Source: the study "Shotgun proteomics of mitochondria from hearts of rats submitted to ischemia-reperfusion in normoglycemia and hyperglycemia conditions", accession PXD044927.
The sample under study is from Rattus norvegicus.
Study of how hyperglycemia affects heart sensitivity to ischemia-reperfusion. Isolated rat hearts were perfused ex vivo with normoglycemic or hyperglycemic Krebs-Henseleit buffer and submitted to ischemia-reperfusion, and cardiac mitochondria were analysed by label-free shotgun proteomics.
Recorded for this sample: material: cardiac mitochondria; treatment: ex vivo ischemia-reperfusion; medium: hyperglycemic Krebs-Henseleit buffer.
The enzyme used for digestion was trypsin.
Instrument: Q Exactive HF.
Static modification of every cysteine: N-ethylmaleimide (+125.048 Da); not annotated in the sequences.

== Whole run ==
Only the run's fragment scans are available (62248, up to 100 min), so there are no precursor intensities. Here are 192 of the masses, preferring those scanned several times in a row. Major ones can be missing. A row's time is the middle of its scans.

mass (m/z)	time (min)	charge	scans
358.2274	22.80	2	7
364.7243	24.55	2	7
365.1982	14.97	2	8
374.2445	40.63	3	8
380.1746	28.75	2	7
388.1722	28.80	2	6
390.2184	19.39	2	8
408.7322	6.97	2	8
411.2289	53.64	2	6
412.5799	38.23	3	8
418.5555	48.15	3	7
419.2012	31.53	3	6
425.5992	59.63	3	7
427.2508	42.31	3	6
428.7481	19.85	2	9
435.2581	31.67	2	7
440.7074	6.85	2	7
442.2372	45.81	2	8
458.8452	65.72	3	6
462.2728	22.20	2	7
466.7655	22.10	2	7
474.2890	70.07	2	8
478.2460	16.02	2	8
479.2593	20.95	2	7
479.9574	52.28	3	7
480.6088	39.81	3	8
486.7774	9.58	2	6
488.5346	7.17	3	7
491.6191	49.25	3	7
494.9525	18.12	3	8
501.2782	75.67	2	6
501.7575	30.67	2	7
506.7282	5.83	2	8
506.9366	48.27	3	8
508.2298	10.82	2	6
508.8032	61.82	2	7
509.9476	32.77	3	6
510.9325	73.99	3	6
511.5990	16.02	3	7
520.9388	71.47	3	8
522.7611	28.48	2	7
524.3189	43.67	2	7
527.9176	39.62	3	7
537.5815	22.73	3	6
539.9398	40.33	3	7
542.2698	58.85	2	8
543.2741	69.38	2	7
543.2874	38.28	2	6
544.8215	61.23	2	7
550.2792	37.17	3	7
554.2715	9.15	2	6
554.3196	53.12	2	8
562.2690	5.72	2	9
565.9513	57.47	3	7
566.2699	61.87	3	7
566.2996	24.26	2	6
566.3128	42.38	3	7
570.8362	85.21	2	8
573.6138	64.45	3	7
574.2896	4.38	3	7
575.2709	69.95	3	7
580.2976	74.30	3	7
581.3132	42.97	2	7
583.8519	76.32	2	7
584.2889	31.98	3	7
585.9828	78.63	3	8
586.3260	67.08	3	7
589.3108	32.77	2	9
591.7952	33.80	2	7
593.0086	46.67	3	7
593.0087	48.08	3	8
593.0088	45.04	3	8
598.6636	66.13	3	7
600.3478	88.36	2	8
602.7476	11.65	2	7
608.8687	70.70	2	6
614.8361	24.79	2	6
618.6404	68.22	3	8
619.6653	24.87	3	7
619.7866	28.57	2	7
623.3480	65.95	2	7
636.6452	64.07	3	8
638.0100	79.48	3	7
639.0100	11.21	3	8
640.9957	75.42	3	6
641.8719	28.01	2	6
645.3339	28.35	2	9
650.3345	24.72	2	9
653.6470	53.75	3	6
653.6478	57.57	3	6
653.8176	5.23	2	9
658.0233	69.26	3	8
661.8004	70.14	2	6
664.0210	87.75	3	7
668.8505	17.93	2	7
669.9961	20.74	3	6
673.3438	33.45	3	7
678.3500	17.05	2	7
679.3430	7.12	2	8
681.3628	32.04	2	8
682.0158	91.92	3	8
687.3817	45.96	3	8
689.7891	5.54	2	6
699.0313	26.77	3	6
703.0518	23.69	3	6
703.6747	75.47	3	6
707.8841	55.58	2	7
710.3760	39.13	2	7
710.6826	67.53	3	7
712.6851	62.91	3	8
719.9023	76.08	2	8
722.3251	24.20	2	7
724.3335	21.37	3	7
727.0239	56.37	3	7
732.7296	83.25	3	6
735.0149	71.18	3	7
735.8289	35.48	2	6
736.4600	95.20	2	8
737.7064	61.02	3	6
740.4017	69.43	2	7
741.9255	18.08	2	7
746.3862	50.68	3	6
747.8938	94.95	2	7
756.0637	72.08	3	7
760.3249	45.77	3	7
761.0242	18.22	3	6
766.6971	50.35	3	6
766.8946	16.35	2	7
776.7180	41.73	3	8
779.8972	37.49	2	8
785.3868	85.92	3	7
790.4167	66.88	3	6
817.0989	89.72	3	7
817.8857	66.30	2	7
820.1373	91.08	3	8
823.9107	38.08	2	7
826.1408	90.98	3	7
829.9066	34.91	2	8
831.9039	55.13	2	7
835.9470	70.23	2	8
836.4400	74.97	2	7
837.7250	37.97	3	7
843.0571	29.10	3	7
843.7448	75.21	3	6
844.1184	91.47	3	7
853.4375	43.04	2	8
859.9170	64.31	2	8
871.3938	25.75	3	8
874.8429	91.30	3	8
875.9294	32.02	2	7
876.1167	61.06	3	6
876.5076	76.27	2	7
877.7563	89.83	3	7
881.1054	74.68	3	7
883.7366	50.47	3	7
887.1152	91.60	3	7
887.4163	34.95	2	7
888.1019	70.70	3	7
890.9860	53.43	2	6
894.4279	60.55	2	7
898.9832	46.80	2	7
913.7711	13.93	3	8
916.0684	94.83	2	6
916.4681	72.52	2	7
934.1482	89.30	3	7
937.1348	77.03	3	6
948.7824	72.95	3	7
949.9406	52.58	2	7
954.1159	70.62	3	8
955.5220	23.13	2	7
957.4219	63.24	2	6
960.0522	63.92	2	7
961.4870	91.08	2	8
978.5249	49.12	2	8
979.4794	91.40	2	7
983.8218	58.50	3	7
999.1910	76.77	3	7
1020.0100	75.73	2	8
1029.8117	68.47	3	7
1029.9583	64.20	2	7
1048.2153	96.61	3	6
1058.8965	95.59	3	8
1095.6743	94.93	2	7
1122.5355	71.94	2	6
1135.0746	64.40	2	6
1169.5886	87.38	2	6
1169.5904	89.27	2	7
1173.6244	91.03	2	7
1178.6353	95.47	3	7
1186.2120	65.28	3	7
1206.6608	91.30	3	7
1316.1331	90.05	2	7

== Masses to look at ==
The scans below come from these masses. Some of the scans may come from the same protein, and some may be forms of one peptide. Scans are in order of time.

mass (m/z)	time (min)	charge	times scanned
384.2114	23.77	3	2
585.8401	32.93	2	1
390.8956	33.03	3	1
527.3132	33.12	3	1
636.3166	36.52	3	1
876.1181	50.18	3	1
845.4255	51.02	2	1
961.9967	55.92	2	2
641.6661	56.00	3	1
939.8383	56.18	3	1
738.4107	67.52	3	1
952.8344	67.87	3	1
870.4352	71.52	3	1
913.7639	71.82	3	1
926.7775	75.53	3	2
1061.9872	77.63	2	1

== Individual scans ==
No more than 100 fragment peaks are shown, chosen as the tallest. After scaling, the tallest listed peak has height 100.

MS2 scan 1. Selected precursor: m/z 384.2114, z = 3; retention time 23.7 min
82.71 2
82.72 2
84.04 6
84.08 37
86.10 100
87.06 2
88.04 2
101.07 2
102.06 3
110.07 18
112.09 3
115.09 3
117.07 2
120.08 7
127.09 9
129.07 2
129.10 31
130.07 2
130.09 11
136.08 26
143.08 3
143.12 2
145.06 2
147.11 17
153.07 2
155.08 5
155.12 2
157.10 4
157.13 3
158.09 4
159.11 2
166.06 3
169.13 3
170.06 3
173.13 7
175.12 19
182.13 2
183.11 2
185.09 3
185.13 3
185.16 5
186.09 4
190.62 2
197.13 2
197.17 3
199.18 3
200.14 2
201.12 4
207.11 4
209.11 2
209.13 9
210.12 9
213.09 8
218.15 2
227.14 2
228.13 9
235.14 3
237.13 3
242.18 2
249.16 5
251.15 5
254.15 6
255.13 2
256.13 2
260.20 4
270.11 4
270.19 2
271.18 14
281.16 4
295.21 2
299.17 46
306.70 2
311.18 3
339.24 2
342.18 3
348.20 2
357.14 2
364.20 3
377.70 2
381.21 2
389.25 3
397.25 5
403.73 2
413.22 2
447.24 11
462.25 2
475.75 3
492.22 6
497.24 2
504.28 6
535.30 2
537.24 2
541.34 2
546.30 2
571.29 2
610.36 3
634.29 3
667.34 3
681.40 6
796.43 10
Annotation: 147.11 y(1)+ | 260.20 y(2)+ | 397.25 y(3)+ | 610.36 y(5)+ | 681.40 y(6)+ | 796.43 y(7)+ | 447.24 y(8)++ | 475.75 y(9)++ | 201.12 b(2)+ | 129.10 y(1)-H2O+ | 130.09 y(1)-NH3+ | 242.18 y(2)-H2O+ | 183.11 b(2)-H2O+ | 173.13 a(2)+ | 270.11 int. GPD | 357.14 int. SGPD | 497.24 int. PDANV | 634.29 int. PDANVH | 84.08 immonium K-NH3 | 86.10 immonium L/I | 87.06 immonium N | 88.04 immonium D | 110.07 immonium H
Candidate: ISGPDANVHLK (99%)

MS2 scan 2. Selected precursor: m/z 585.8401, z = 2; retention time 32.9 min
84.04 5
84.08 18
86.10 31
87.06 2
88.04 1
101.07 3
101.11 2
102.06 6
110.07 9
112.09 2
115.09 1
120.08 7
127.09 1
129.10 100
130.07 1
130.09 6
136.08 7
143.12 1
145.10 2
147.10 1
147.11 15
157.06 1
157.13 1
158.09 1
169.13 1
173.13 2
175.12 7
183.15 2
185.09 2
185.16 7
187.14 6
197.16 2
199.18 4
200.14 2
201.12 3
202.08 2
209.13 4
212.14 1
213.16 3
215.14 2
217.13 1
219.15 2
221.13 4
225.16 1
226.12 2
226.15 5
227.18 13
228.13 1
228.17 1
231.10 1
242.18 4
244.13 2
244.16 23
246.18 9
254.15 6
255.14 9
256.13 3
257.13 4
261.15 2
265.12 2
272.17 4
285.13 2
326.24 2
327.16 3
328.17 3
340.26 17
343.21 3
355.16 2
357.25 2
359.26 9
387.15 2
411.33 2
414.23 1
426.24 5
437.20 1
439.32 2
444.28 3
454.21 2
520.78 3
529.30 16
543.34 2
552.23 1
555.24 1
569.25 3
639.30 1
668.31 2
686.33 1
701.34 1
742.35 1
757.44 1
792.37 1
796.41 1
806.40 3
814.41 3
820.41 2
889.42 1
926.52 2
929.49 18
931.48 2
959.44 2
Annotation: 147.11 y(1)+ | 244.16 y(2)+ | 357.25 y(3)+ | 444.28 y(4)+ | 543.34 y(5)+ | 757.44 y(7)+ | 929.49 y(9)+ | 529.30 y(10)++ | 242.18 b(2)+ | 414.23 b(4)+ | 814.41 b(8)+ | 129.10 y(1)-H2O+ | 130.09 y(1)-NH3+ | 226.15 y(2)-H2O+ | 520.78 y(10)-NH3++ | 225.16 b(2)-NH3+ | 796.41 b(8)-H2O+ | 387.15 int. GDVD | 84.08 immonium K-NH3 | 86.10 immonium L/I | 88.04 immonium D | 101.11 immonium K
Candidate: IKGDVDVSLPK (99%)

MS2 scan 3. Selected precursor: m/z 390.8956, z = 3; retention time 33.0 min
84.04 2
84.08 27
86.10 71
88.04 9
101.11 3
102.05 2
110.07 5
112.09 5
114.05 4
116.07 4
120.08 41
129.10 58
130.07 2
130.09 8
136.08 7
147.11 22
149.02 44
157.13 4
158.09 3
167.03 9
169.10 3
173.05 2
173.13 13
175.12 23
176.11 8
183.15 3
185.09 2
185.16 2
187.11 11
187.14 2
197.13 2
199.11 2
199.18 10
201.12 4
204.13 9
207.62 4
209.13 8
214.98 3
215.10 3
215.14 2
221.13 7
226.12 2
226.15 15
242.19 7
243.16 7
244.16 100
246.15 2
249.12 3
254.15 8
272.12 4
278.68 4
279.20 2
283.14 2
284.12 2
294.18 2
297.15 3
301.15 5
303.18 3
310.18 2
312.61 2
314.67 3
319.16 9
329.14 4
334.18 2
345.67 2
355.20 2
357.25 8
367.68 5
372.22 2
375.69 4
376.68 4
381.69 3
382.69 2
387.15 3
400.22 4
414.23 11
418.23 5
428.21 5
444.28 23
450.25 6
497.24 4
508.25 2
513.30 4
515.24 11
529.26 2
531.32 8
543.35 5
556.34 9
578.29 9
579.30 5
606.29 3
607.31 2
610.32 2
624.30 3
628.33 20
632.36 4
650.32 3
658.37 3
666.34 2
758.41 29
Same neutral mass as scan 2, in a different charge state and at about the same time. The peaks in common include scan 2's b(2)+, b(4)+, y(1)+, y(2)+, y(3)+, y(4)+ and y(5)+.
Annotation: 147.11 y(1)+ | 244.16 y(2)+ | 357.25 y(3)+ | 444.28 y(4)+ | 543.35 y(5)+ | 658.37 y(6)+ | 242.19 b(2)+ | 414.23 b(4)+ | 207.62 b(4)++ | 513.30 b(5)+ | 628.33 b(6)+ | 314.67 b(6)++ | 129.10 y(1)-H2O+ | 130.09 y(1)-NH3+ | 226.15 y(2)-H2O+ | 199.11 b(4)-NH3++ | 610.32 b(6)-H2O+ | 355.20 b(7)-H2O++ | 272.12 int. GDV | 301.15 int. KGD | 387.15 int. GDVD | 400.22 int. KGDV | 84.08 immonium K-NH3 | 86.10 immonium L/I | 88.04 immonium D | 101.11 immonium K
Candidate: IKGDVDVSLPK (99%)

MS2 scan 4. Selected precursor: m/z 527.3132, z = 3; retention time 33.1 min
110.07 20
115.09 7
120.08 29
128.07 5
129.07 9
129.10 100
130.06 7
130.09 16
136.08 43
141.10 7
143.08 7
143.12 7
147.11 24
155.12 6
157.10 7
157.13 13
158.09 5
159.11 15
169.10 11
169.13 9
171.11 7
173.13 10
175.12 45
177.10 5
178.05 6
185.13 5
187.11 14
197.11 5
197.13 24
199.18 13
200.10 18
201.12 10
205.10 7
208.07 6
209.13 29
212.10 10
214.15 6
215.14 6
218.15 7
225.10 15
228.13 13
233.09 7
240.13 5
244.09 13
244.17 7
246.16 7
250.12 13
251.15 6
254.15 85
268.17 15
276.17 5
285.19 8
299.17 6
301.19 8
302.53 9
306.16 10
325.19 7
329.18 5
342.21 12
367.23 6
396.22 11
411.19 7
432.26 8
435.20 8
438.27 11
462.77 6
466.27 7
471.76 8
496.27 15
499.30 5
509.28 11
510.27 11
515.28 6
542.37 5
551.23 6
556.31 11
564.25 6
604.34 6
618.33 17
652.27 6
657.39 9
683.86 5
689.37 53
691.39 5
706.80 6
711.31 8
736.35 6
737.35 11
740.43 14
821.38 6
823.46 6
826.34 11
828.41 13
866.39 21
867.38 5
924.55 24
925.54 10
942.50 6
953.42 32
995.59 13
Annotation: 147.11 y(1)+ | 244.17 y(2)+ | 301.19 y(3)+ | 542.37 y(5)+ | 657.39 y(6)+ | 924.55 y(9)+ | 462.77 y(9)++ | 995.59 y(10)+ | 740.43 y(15)++ | 157.10 b(2)+ | 823.46 b(9)+ | 130.09 y(1)-NH3+ | 510.27 b(11)-H2O++ | 129.10 a(2)+
Candidate: VGGEIKAPAVDLKGPK as its M+1 isotope (98%)

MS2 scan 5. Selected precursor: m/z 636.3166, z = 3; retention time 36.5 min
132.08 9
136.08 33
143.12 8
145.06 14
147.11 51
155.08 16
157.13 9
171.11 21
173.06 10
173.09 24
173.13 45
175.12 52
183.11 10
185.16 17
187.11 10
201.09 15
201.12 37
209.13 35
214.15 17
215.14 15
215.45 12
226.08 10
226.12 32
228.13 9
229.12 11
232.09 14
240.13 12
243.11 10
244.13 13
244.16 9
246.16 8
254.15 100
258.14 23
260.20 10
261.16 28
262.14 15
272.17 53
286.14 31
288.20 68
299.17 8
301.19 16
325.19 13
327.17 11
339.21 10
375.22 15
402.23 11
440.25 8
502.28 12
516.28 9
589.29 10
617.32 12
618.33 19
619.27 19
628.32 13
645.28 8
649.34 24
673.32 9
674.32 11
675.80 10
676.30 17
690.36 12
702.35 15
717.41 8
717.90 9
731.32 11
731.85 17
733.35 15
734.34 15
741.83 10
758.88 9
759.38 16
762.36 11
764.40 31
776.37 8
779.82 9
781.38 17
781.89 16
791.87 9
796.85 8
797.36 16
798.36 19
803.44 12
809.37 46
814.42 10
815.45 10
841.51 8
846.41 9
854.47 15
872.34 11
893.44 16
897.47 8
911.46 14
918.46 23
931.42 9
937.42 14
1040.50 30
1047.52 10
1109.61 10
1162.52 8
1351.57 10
Annotation: 147.11 y(1)+ | 244.16 y(2)+ | 301.19 y(3)+ | 690.36 y(6)+ | 803.44 y(7)+ | 402.23 y(7)++ | 918.46 y(8)+ | 516.28 y(9)++ | 617.32 y(11)++ | 734.34 y(13)++ | 327.17 b(3)+ | 440.25 b(4)+ | 674.32 b(6)+ | 854.47 y(8)-CH4SO+ | 702.35 y(13)-CH4SO++ | 781.89 y(14)-H2O++ | 846.41 y(15)-NH3++ | 171.11 a(2)+ | 299.17 a(3)+
Candidate: TPQISM(ox)SDIDLNM(ox)KGPK (90%)

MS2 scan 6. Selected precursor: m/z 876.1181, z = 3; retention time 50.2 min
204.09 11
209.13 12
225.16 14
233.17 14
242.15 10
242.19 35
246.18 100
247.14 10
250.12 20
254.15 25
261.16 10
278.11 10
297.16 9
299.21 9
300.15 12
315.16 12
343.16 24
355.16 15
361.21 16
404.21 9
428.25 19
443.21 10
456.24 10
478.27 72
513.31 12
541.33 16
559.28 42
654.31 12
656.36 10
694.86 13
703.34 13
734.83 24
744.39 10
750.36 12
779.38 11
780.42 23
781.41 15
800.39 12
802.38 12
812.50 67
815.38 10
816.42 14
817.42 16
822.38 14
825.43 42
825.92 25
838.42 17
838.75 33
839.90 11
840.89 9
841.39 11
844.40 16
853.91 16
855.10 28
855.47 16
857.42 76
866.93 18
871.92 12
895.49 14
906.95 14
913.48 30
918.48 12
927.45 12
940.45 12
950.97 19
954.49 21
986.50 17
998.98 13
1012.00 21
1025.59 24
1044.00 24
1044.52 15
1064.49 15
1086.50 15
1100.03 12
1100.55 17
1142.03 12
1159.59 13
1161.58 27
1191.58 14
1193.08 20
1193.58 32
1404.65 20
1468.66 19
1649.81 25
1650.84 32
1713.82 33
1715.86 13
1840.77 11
Annotation: 246.18 y(2)+ | 361.21 y(3)+ | 1025.59 y(9)+ | 513.31 y(9)++ | 744.39 y(13)++ | 1713.82 y(15)+ | 857.42 y(15)++ | 906.95 y(16)++ | 1100.03 y(20)++ | 1193.08 y(22)++ | 242.19 b(2)+ | 299.21 b(3)+ | 428.25 b(4)+ | 541.33 b(5)+ | 656.36 b(6)+ | 913.48 b(9)+ | 800.39 y(14)-NH3++ | 225.16 b(2)-NH3+ | 895.49 b(9)-H2O+ | 734.83 b(14)-H2O++ | 927.45 b(17)-NH3++ | 297.16 int. KGE-H2O | 300.15 int. GEI | 315.16 int. KGE | 456.24 int. QIDV | 1193.58 y(22)++ isotope
Candidate: LKGEIDASVPEM(ox)EADLRGPQIDVK (90%)

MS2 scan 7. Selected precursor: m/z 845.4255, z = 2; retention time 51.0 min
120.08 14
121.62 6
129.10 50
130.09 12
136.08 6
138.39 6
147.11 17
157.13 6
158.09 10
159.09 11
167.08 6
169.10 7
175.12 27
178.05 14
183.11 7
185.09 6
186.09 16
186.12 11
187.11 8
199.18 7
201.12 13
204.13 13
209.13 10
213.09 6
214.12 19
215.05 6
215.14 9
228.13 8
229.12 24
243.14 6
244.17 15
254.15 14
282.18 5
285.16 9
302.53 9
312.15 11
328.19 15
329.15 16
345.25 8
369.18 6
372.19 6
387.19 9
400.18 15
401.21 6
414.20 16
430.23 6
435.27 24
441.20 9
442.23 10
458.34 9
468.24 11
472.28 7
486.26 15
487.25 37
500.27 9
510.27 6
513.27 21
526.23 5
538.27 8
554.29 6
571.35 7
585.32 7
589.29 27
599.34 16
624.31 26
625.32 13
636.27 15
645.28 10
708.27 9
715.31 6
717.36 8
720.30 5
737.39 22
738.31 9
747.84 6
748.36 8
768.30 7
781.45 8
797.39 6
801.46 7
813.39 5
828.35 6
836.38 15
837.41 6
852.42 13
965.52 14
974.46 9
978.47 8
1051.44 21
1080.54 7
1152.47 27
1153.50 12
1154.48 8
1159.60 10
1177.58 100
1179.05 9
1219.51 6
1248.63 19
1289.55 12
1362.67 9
Annotation: 147.11 y(1)+ | 204.13 y(2)+ | 430.23 y(4)+ | 487.25 y(5)+ | 624.31 y(6)+ | 737.39 y(7)+ | 852.42 y(8)+ | 965.52 y(9)+ | 1080.54 y(10)+ | 1177.58 y(11)+ | 589.29 y(11)++ | 1248.63 y(12)+ | 1362.67 y(13)+ | 229.12 b(2)+ | 328.19 b(3)+ | 442.23 b(4)+ | 513.27 b(5)+ | 129.10 y(1)-H2O+ | 130.09 y(1)-NH3+ | 186.12 y(2)-H2O+ | 187.11 y(2)-NH3+ | 1159.60 y(11)-H2O+ | 201.12 a(2)+ | 285.16 int. VNA | 329.15 int. DVN | 400.18 int. DVNA | 441.20 int. PDID
Candidate: LDVNAPDIDIHGPEGK (99%)

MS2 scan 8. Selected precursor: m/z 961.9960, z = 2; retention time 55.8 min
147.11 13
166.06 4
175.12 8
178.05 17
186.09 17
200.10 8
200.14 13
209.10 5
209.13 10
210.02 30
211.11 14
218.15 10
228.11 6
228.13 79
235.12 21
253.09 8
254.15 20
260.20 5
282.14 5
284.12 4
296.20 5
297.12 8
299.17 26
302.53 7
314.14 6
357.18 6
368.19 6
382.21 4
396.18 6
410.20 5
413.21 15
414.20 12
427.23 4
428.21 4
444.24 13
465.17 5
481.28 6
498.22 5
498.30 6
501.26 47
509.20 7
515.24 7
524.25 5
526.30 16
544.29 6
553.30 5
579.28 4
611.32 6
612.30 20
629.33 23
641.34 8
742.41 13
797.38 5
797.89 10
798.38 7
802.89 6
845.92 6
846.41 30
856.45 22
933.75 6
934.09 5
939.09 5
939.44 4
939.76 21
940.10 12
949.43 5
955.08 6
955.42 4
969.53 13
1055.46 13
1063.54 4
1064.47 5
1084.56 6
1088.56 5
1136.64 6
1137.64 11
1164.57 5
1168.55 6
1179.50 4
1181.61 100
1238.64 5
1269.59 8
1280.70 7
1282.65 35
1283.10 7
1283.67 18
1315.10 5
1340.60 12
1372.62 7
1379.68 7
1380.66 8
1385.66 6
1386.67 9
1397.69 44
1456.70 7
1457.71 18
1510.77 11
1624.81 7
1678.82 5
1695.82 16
Annotation: 147.11 y(1)+ | 218.15 y(2)+ | 444.24 y(4)+ | 501.26 y(5)+ | 629.33 y(6)+ | 742.41 y(7)+ | 856.45 y(8)+ | 969.53 y(9)+ | 1084.56 y(10)+ | 1181.61 y(11)+ | 1282.65 y(12)+ | 1397.69 y(13)+ | 1510.77 y(14)+ | 1624.81 y(15)+ | 228.13 b(2)+ | 299.17 b(3)+ | 413.21 b(4)+ | 526.30 b(5)+ | 611.32 y(6)-H2O+ | 612.30 y(6)-NH3+ | 1379.68 y(13)-H2O+ | 1380.66 y(13)-NH3+ | 1678.82 y(16)-NH3+ | 211.11 b(2)-NH3+ | 282.14 b(3)-NH3+ | 396.18 b(4)-NH3+ | 200.14 a(2)+ | 498.30 a(5)+ | 186.09 int. AN | 200.10 int. QA | 284.12 int. GPE | 314.14 int. QAN | 414.20 int. ANLD | 427.23 int. QANL | 553.30 int. PDINI
Candidate: VQANLDTPDINIQGPEAK (99%)

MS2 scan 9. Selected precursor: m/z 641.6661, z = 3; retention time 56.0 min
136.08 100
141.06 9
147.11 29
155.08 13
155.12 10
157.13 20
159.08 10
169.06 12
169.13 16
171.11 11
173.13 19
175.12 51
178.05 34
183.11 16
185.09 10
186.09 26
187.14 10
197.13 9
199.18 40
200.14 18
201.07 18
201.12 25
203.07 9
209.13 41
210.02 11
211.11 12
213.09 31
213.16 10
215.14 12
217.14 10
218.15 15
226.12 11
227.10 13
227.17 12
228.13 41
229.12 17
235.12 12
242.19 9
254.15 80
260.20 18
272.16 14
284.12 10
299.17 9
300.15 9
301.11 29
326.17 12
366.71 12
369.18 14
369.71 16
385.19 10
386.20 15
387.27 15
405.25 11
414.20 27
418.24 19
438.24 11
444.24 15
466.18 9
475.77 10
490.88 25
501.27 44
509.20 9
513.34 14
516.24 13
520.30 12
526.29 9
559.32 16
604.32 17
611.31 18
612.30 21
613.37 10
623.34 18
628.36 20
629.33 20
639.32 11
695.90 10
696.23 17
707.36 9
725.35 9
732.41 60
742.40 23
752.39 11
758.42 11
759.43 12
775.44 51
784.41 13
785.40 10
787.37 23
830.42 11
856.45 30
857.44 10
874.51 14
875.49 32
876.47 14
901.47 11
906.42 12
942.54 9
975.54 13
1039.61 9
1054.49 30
The same neutral mass as scan 8, in a different charge state and at about the same time. Shared peaks include scan 8's b(5)+, y(1)+, y(2)+, y(4)+, y(5)+, y(6)+, y(7)+ and y(8)+.
Annotation: 147.11 y(1)+ | 218.15 y(2)+ | 444.24 y(4)+ | 501.27 y(5)+ | 629.33 y(6)+ | 742.40 y(7)+ | 856.45 y(8)+ | 228.13 b(2)+ | 299.17 b(3)+ | 526.29 b(5)+ | 201.12 y(2)-NH3+ | 611.31 y(6)-H2O+ | 612.30 y(6)-NH3+ | 211.11 b(2)-NH3+ | 725.35 b(7)-NH3+ | 200.14 a(2)+
Candidate: VQANLDTPDINIQGPEAK (99%)

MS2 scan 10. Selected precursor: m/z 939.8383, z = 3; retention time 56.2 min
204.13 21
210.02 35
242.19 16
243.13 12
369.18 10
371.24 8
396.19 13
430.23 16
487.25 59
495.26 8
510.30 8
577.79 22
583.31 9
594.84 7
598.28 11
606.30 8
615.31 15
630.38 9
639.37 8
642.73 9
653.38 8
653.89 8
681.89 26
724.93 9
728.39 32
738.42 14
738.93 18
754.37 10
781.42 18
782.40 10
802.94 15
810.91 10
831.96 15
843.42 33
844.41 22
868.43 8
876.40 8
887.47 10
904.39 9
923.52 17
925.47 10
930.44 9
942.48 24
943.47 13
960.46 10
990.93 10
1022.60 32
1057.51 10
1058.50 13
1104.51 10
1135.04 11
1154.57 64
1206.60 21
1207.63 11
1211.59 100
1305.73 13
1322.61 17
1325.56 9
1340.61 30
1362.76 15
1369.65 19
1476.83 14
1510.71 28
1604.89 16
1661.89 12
Annotation: 204.13 y(2)+ | 430.23 y(4)+ | 487.25 y(5)+ | 615.31 y(6)+ | 728.39 y(7)+ | 843.42 y(8)+ | 942.48 y(9)+ | 1057.51 y(10)+ | 1154.57 y(11)+ | 577.79 y(11)++ | 1211.59 y(12)+ | 606.30 y(12)++ | 1340.61 y(13)+ | 1510.71 y(15)+ | 242.19 b(2)+ | 510.30 b(5)+ | 923.52 b(9)+ | 1022.60 b(10)+ | 1305.73 b(13)+ | 653.38 b(13)++ | 1362.76 b(14)+ | 681.89 b(14)++ | 738.42 b(15)++ | 1604.89 b(16)+ | 802.94 b(16)++ | 1661.89 b(17)+ | 598.28 y(6)-NH3+ | 925.47 y(9)-NH3+ | 1322.61 y(13)-H2O+ | 594.84 b(12)-H2O++ | 243.13 int. LE | 369.18 int. GDVP | 583.31 int. PSVGLE | 738.93 b(15)++ isotope
Candidate: LKGPNIKGDVPSVGLEGPDVDLQGPEGK as its M+2 isotope (99%)

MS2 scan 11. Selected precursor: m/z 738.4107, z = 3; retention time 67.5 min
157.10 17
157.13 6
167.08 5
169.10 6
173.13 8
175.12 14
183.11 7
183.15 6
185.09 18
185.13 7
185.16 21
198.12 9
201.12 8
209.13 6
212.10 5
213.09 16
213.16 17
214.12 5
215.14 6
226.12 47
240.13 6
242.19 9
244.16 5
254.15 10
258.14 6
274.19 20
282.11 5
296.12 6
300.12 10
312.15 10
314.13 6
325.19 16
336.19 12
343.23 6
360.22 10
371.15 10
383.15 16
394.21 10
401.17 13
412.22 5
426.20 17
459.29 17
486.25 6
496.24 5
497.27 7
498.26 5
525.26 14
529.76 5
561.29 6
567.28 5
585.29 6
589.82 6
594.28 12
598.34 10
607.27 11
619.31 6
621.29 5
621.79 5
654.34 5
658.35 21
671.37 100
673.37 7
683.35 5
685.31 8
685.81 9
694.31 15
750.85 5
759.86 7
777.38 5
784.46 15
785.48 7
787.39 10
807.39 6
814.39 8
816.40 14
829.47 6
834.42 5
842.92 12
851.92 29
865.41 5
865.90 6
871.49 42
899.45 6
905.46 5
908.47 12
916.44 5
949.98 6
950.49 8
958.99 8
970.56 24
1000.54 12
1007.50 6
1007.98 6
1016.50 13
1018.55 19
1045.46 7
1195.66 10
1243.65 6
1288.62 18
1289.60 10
Annotation: 360.22 y(3)+ | 459.29 y(4)+ | 671.37 y(6)+ | 336.19 y(6)++ | 784.46 y(7)+ | 871.49 y(8)+ | 970.56 y(9)+ | 1195.66 y(11)+ | 598.34 y(11)++ | 242.19 b(2)+ | 343.23 b(3)+ | 1018.55 b(10)+ | 654.34 y(6)-NH3+ | 589.82 y(11)-NH3++ | 1000.54 b(10)-H2O+ | 240.13 int. VSA-H2O | 258.14 int. VSA | 312.15 int. PDV | 325.19 int. PQV | 412.22 int. PQVS | 426.20 int. PDVN | 525.26 int. PDVNV
Candidate: IKTPSFSVSAPQVSIPDVNVK (90%)

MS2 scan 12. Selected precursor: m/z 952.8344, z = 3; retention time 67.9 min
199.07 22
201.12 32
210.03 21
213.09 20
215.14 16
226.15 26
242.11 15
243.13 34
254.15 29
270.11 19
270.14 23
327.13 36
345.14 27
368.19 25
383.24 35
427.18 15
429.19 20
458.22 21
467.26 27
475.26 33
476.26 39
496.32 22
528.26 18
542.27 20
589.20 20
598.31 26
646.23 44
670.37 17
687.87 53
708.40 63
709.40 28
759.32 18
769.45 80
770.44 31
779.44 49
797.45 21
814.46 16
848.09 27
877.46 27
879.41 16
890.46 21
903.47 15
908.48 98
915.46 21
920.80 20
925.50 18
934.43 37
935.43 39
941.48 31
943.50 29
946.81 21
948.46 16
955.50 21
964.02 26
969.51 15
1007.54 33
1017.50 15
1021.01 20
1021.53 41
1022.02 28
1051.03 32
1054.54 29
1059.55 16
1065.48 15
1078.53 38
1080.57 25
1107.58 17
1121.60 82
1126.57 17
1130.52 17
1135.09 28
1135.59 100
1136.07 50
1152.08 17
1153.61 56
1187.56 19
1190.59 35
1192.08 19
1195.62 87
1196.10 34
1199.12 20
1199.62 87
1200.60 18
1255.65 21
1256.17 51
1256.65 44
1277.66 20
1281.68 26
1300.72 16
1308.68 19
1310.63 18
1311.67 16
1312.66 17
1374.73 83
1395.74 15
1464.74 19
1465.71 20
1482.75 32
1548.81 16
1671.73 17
Annotation: 383.24 y(3)+ | 496.32 y(4)+ | 708.40 y(6)+ | 779.44 y(7)+ | 908.48 y(8)+ | 1007.54 y(9)+ | 1121.60 y(10)+ | 1277.66 y(12)+ | 1374.73 y(13)+ | 687.87 y(13)++ | 1548.81 y(15)+ | 243.13 b(2)+ | 429.19 b(4)+ | 542.27 b(5)+ | 670.37 b(6)+ | 769.45 b(7)+ | 1195.62 b(11)+ | 598.31 b(11)++ | 1395.74 b(13)+ | 1482.75 b(14)+ | 890.46 y(8)-H2O+ | 1464.74 b(14)-H2O+ | 1465.71 b(14)-NH3+ | 215.14 a(2)+ | 242.11 int. SPG | 254.15 int. PGV | 368.19 int. PGVN | 427.18 int. PDVD | 467.26 int. PGVNV
Candidate: LEGEIKVPDVDISSPGVNVEAPDIHVK (99%)

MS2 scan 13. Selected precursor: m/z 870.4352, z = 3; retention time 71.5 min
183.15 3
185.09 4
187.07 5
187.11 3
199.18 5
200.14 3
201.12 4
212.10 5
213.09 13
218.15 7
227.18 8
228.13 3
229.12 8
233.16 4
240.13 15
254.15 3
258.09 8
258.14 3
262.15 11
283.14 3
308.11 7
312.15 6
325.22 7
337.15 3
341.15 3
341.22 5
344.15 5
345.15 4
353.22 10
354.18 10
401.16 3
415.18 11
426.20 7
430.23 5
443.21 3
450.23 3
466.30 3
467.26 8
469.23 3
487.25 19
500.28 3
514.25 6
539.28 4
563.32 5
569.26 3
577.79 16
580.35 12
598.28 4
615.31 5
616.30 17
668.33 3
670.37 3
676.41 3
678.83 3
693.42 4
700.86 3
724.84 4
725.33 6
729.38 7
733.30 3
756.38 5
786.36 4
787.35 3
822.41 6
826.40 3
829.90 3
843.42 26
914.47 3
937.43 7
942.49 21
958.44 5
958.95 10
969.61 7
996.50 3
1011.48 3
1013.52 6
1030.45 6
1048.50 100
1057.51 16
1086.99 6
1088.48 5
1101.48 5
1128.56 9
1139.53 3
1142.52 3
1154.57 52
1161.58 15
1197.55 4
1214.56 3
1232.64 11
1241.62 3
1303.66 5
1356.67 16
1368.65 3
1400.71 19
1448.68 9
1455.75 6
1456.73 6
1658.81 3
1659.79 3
Annotation: 218.15 y(2)+ | 430.23 y(4)+ | 487.25 y(5)+ | 616.30 y(6)+ | 729.38 y(7)+ | 843.42 y(8)+ | 942.49 y(9)+ | 1057.51 y(10)+ | 1154.57 y(11)+ | 577.79 y(11)++ | 1368.65 y(13)+ | 187.07 b(2)+ | 415.18 b(4)+ | 514.25 b(5)+ | 786.36 b(8)+ | 914.47 b(9)+ | 1013.52 b(10)+ | 1128.56 b(11)+ | 1241.62 b(12)+ | 1356.67 b(13)+ | 678.83 b(13)++ | 1455.75 b(14)+ | 200.14 y(2)-H2O+ | 201.12 y(2)-NH3+ | 469.23 y(5)-H2O+ | 598.28 y(6)-H2O+ | 826.40 y(8)-NH3+ | 996.50 b(10)-NH3+ | 312.15 int. DVP | 341.15 int. GPDA | 344.15 int. DLD | 426.20 int. PDVN | 443.21 int. DLDV | 539.28 int. PDVNI | 668.33 int. PDVNIE
Candidate: ADLDVSGQKVDIDVPDVNIEGPDAK (99%)
Further peaks fit a co-eluting peptide: ILNPAAIPEGQFIDSR/2 at m/z 870.97, with 227.18 b(2)+ | 262.15 y(2)+ | 341.22 b(3)+ | 580.35 b(6)+ | 693.42 b(7)+ | 822.41 y(7)+ | 1048.50 y(9)+ | 1161.58 y(10)+ | 1303.66 y(12)+ | 1400.71 y(13)+

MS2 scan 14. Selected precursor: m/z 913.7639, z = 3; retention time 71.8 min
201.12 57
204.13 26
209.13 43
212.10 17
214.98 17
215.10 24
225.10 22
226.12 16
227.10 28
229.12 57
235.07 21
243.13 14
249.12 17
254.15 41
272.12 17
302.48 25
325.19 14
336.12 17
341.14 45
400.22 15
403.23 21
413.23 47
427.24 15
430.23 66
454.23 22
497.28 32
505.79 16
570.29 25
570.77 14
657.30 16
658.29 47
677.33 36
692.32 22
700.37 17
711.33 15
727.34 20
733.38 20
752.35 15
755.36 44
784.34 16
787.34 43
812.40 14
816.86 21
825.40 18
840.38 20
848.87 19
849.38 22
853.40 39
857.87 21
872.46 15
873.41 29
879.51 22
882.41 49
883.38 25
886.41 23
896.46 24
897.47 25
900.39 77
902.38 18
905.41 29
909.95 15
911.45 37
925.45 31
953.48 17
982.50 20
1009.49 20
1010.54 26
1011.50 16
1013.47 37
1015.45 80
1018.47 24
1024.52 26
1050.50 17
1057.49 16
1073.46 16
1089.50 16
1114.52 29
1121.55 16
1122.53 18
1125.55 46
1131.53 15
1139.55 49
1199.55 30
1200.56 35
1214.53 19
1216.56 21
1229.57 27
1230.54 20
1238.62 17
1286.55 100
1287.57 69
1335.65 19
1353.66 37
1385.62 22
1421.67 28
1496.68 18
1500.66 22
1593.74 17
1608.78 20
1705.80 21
Annotation: 204.13 y(2)+ | 430.23 y(4)+ | 658.29 y(5)+ | 787.34 y(6)+ | 1015.45 y(8)+ | 1114.52 y(9)+ | 1286.55 y(11)+ | 1385.62 y(12)+ | 1500.66 y(13)+ | 857.87 y(15)++ | 229.12 b(2)+ | 925.45 b(9)+ | 1024.52 b(10)+ | 1139.55 b(11)+ | 570.29 b(11)++ | 1238.62 b(12)+ | 1353.66 b(13)+ | 677.33 b(13)++ | 882.41 y(7)-H2O+ | 883.38 y(7)-NH3+ | 848.87 y(15)-H2O++ | 454.23 b(9)-H2O++ | 1121.55 b(11)-H2O+ | 1122.53 b(11)-NH3+ | 1335.65 b(13)-H2O+ | 1705.80 b(17)-H2O+ | 853.40 b(17)-H2O++ | 1287.57 b(24)-H2O++ | 201.12 a(2)+ | 897.47 a(9)+ | 272.12 int. DVG
Candidate: VEGDLKGPEVDVDVGDVDIECPEGK as its M+1 isotope (99%)

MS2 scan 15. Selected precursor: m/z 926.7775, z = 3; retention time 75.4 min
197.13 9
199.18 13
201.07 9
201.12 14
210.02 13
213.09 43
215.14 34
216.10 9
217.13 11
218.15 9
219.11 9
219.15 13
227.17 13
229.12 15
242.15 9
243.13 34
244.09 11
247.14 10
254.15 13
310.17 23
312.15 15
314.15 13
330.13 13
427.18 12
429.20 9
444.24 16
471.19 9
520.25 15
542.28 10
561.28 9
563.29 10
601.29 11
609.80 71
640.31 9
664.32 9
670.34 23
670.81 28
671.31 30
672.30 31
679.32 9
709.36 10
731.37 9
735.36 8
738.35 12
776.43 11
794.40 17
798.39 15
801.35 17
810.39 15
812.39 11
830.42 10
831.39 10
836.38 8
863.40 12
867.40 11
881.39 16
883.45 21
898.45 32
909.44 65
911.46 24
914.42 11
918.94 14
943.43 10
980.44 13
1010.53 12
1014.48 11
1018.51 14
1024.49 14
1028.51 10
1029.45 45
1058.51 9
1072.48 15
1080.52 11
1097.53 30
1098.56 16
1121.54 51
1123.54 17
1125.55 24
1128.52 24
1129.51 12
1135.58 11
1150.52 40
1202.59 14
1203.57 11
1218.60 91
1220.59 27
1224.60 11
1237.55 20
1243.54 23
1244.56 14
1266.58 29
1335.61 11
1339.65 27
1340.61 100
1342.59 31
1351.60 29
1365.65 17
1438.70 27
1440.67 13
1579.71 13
Annotation: 218.15 y(2)+ | 444.24 y(4)+ | 672.30 y(5)+ | 801.35 y(6)+ | 914.42 y(7)+ | 1029.45 y(8)+ | 1128.52 y(9)+ | 1243.54 y(10)+ | 1340.61 y(11)+ | 670.81 y(11)++ | 243.13 b(2)+ | 429.20 b(4)+ | 542.28 b(5)+ | 1010.53 b(10)+ | 563.29 b(11)++ | 1339.65 b(13)+ | 670.34 b(13)++ | 201.12 y(2)-NH3+ | 215.14 a(2)+ | 312.15 int. DVP | 330.13 int. DVD | 427.18 int. DVPD | 471.19 int. LEC | 671.31 y(11)++ isotope
Candidate: LEGELKGPSVDVDVPDVDLECPEAK (90%)

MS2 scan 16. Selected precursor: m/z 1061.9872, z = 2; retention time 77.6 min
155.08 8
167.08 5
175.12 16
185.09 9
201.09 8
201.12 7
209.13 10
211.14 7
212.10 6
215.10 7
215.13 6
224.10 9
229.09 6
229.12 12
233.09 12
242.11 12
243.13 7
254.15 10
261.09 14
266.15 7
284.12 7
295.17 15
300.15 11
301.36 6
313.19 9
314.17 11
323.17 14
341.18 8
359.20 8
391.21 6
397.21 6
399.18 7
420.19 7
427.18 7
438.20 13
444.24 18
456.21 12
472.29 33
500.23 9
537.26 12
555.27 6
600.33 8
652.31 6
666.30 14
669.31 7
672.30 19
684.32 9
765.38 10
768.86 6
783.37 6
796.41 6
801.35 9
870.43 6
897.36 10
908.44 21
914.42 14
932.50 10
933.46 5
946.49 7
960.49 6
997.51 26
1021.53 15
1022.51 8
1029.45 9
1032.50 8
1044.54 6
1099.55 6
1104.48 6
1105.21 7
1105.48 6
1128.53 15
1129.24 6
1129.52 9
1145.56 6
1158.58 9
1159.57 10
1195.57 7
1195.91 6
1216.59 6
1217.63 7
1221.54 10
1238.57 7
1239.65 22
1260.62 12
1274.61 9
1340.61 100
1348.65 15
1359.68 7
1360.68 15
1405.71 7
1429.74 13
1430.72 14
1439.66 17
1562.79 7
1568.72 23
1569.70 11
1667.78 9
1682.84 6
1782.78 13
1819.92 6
Annotation: 444.24 y(4)+ | 672.30 y(5)+ | 801.35 y(6)+ | 914.42 y(7)+ | 1029.45 y(8)+ | 1128.53 y(9)+ | 1340.61 y(11)+ | 1439.66 y(12)+ | 1568.72 y(13)+ | 1667.78 y(14)+ | 1782.78 y(15)+ | 155.08 b(2)+ | 242.11 b(3)+ | 341.18 b(4)+ | 456.21 b(5)+ | 684.32 b(7)+ | 783.37 b(8)+ | 201.12 y(2)-NH3+ | 224.10 b(3)-H2O+ | 323.17 b(4)-H2O+ | 438.20 b(5)-H2O+ | 537.26 b(6)-H2O+ | 666.30 b(7)-H2O+ | 765.38 b(8)-H2O+ | 313.19 a(4)+ | 314.17 int. VDV | 427.18 int. PDVD | 669.31 int. PDVDLE
Candidate: GPSVDVEVPDVDLECPEAK (90%)

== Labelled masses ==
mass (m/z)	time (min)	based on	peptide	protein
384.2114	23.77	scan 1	ISGPDANVHLK	Ahnak
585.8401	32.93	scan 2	IKGDVDVSLPK	Ahnak
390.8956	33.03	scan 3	IKGDVDVSLPK	Ahnak
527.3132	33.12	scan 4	VGGEIKAPAVDLKGPK as its M+1 isotope	Ahnak
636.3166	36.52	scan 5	TPQISM(ox)SDIDLNM(ox)KGPK	Ahnak
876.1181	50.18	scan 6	LKGEIDASVPEM(ox)EADLRGPQIDVK	Ahnak
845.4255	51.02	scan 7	LDVNAPDIDIHGPEGK	Ahnak
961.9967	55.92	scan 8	VQANLDTPDINIQGPEAK	Ahnak
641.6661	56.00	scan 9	VQANLDTPDINIQGPEAK	Ahnak
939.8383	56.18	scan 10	LKGPNIKGDVPSVGLEGPDVDLQGPEGK as its M+2 isotope	Ahnak
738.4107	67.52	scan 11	IKTPSFSVSAPQVSIPDVNVK	Ahnak
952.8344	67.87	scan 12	LEGEIKVPDVDISSPGVNVEAPDIHVK	Ahnak
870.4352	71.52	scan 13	ADLDVSGQKVDIDVPDVNIEGPDAK	Ahnak
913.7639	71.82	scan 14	VEGDLKGPEVDVDVGDVDIECPEGK as its M+1 isotope	Ahnak
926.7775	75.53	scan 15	LEGELKGPSVDVDVPDVDLECPEAK	Ahnak
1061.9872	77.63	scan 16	GPSVDVEVPDVDLECPEAK	Ahnak

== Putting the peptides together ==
- Scans 1, 2, 3, 4, 5, 6, 7, 8, 9, 10, 11, 12, 13, 14, 15 and 16: 14 peptides of AHNAK nucleoprotein (Ahnak, A0ABK0LFP9). These scans cover residues 1627-1642, 1753-1777, 1937-1979, 2022-2046, 2412-2422, 2484-2508, 2695-2710, 4244-4260, 4716-4726, 4915-4941 and 4966-5032 of its 5678 residues.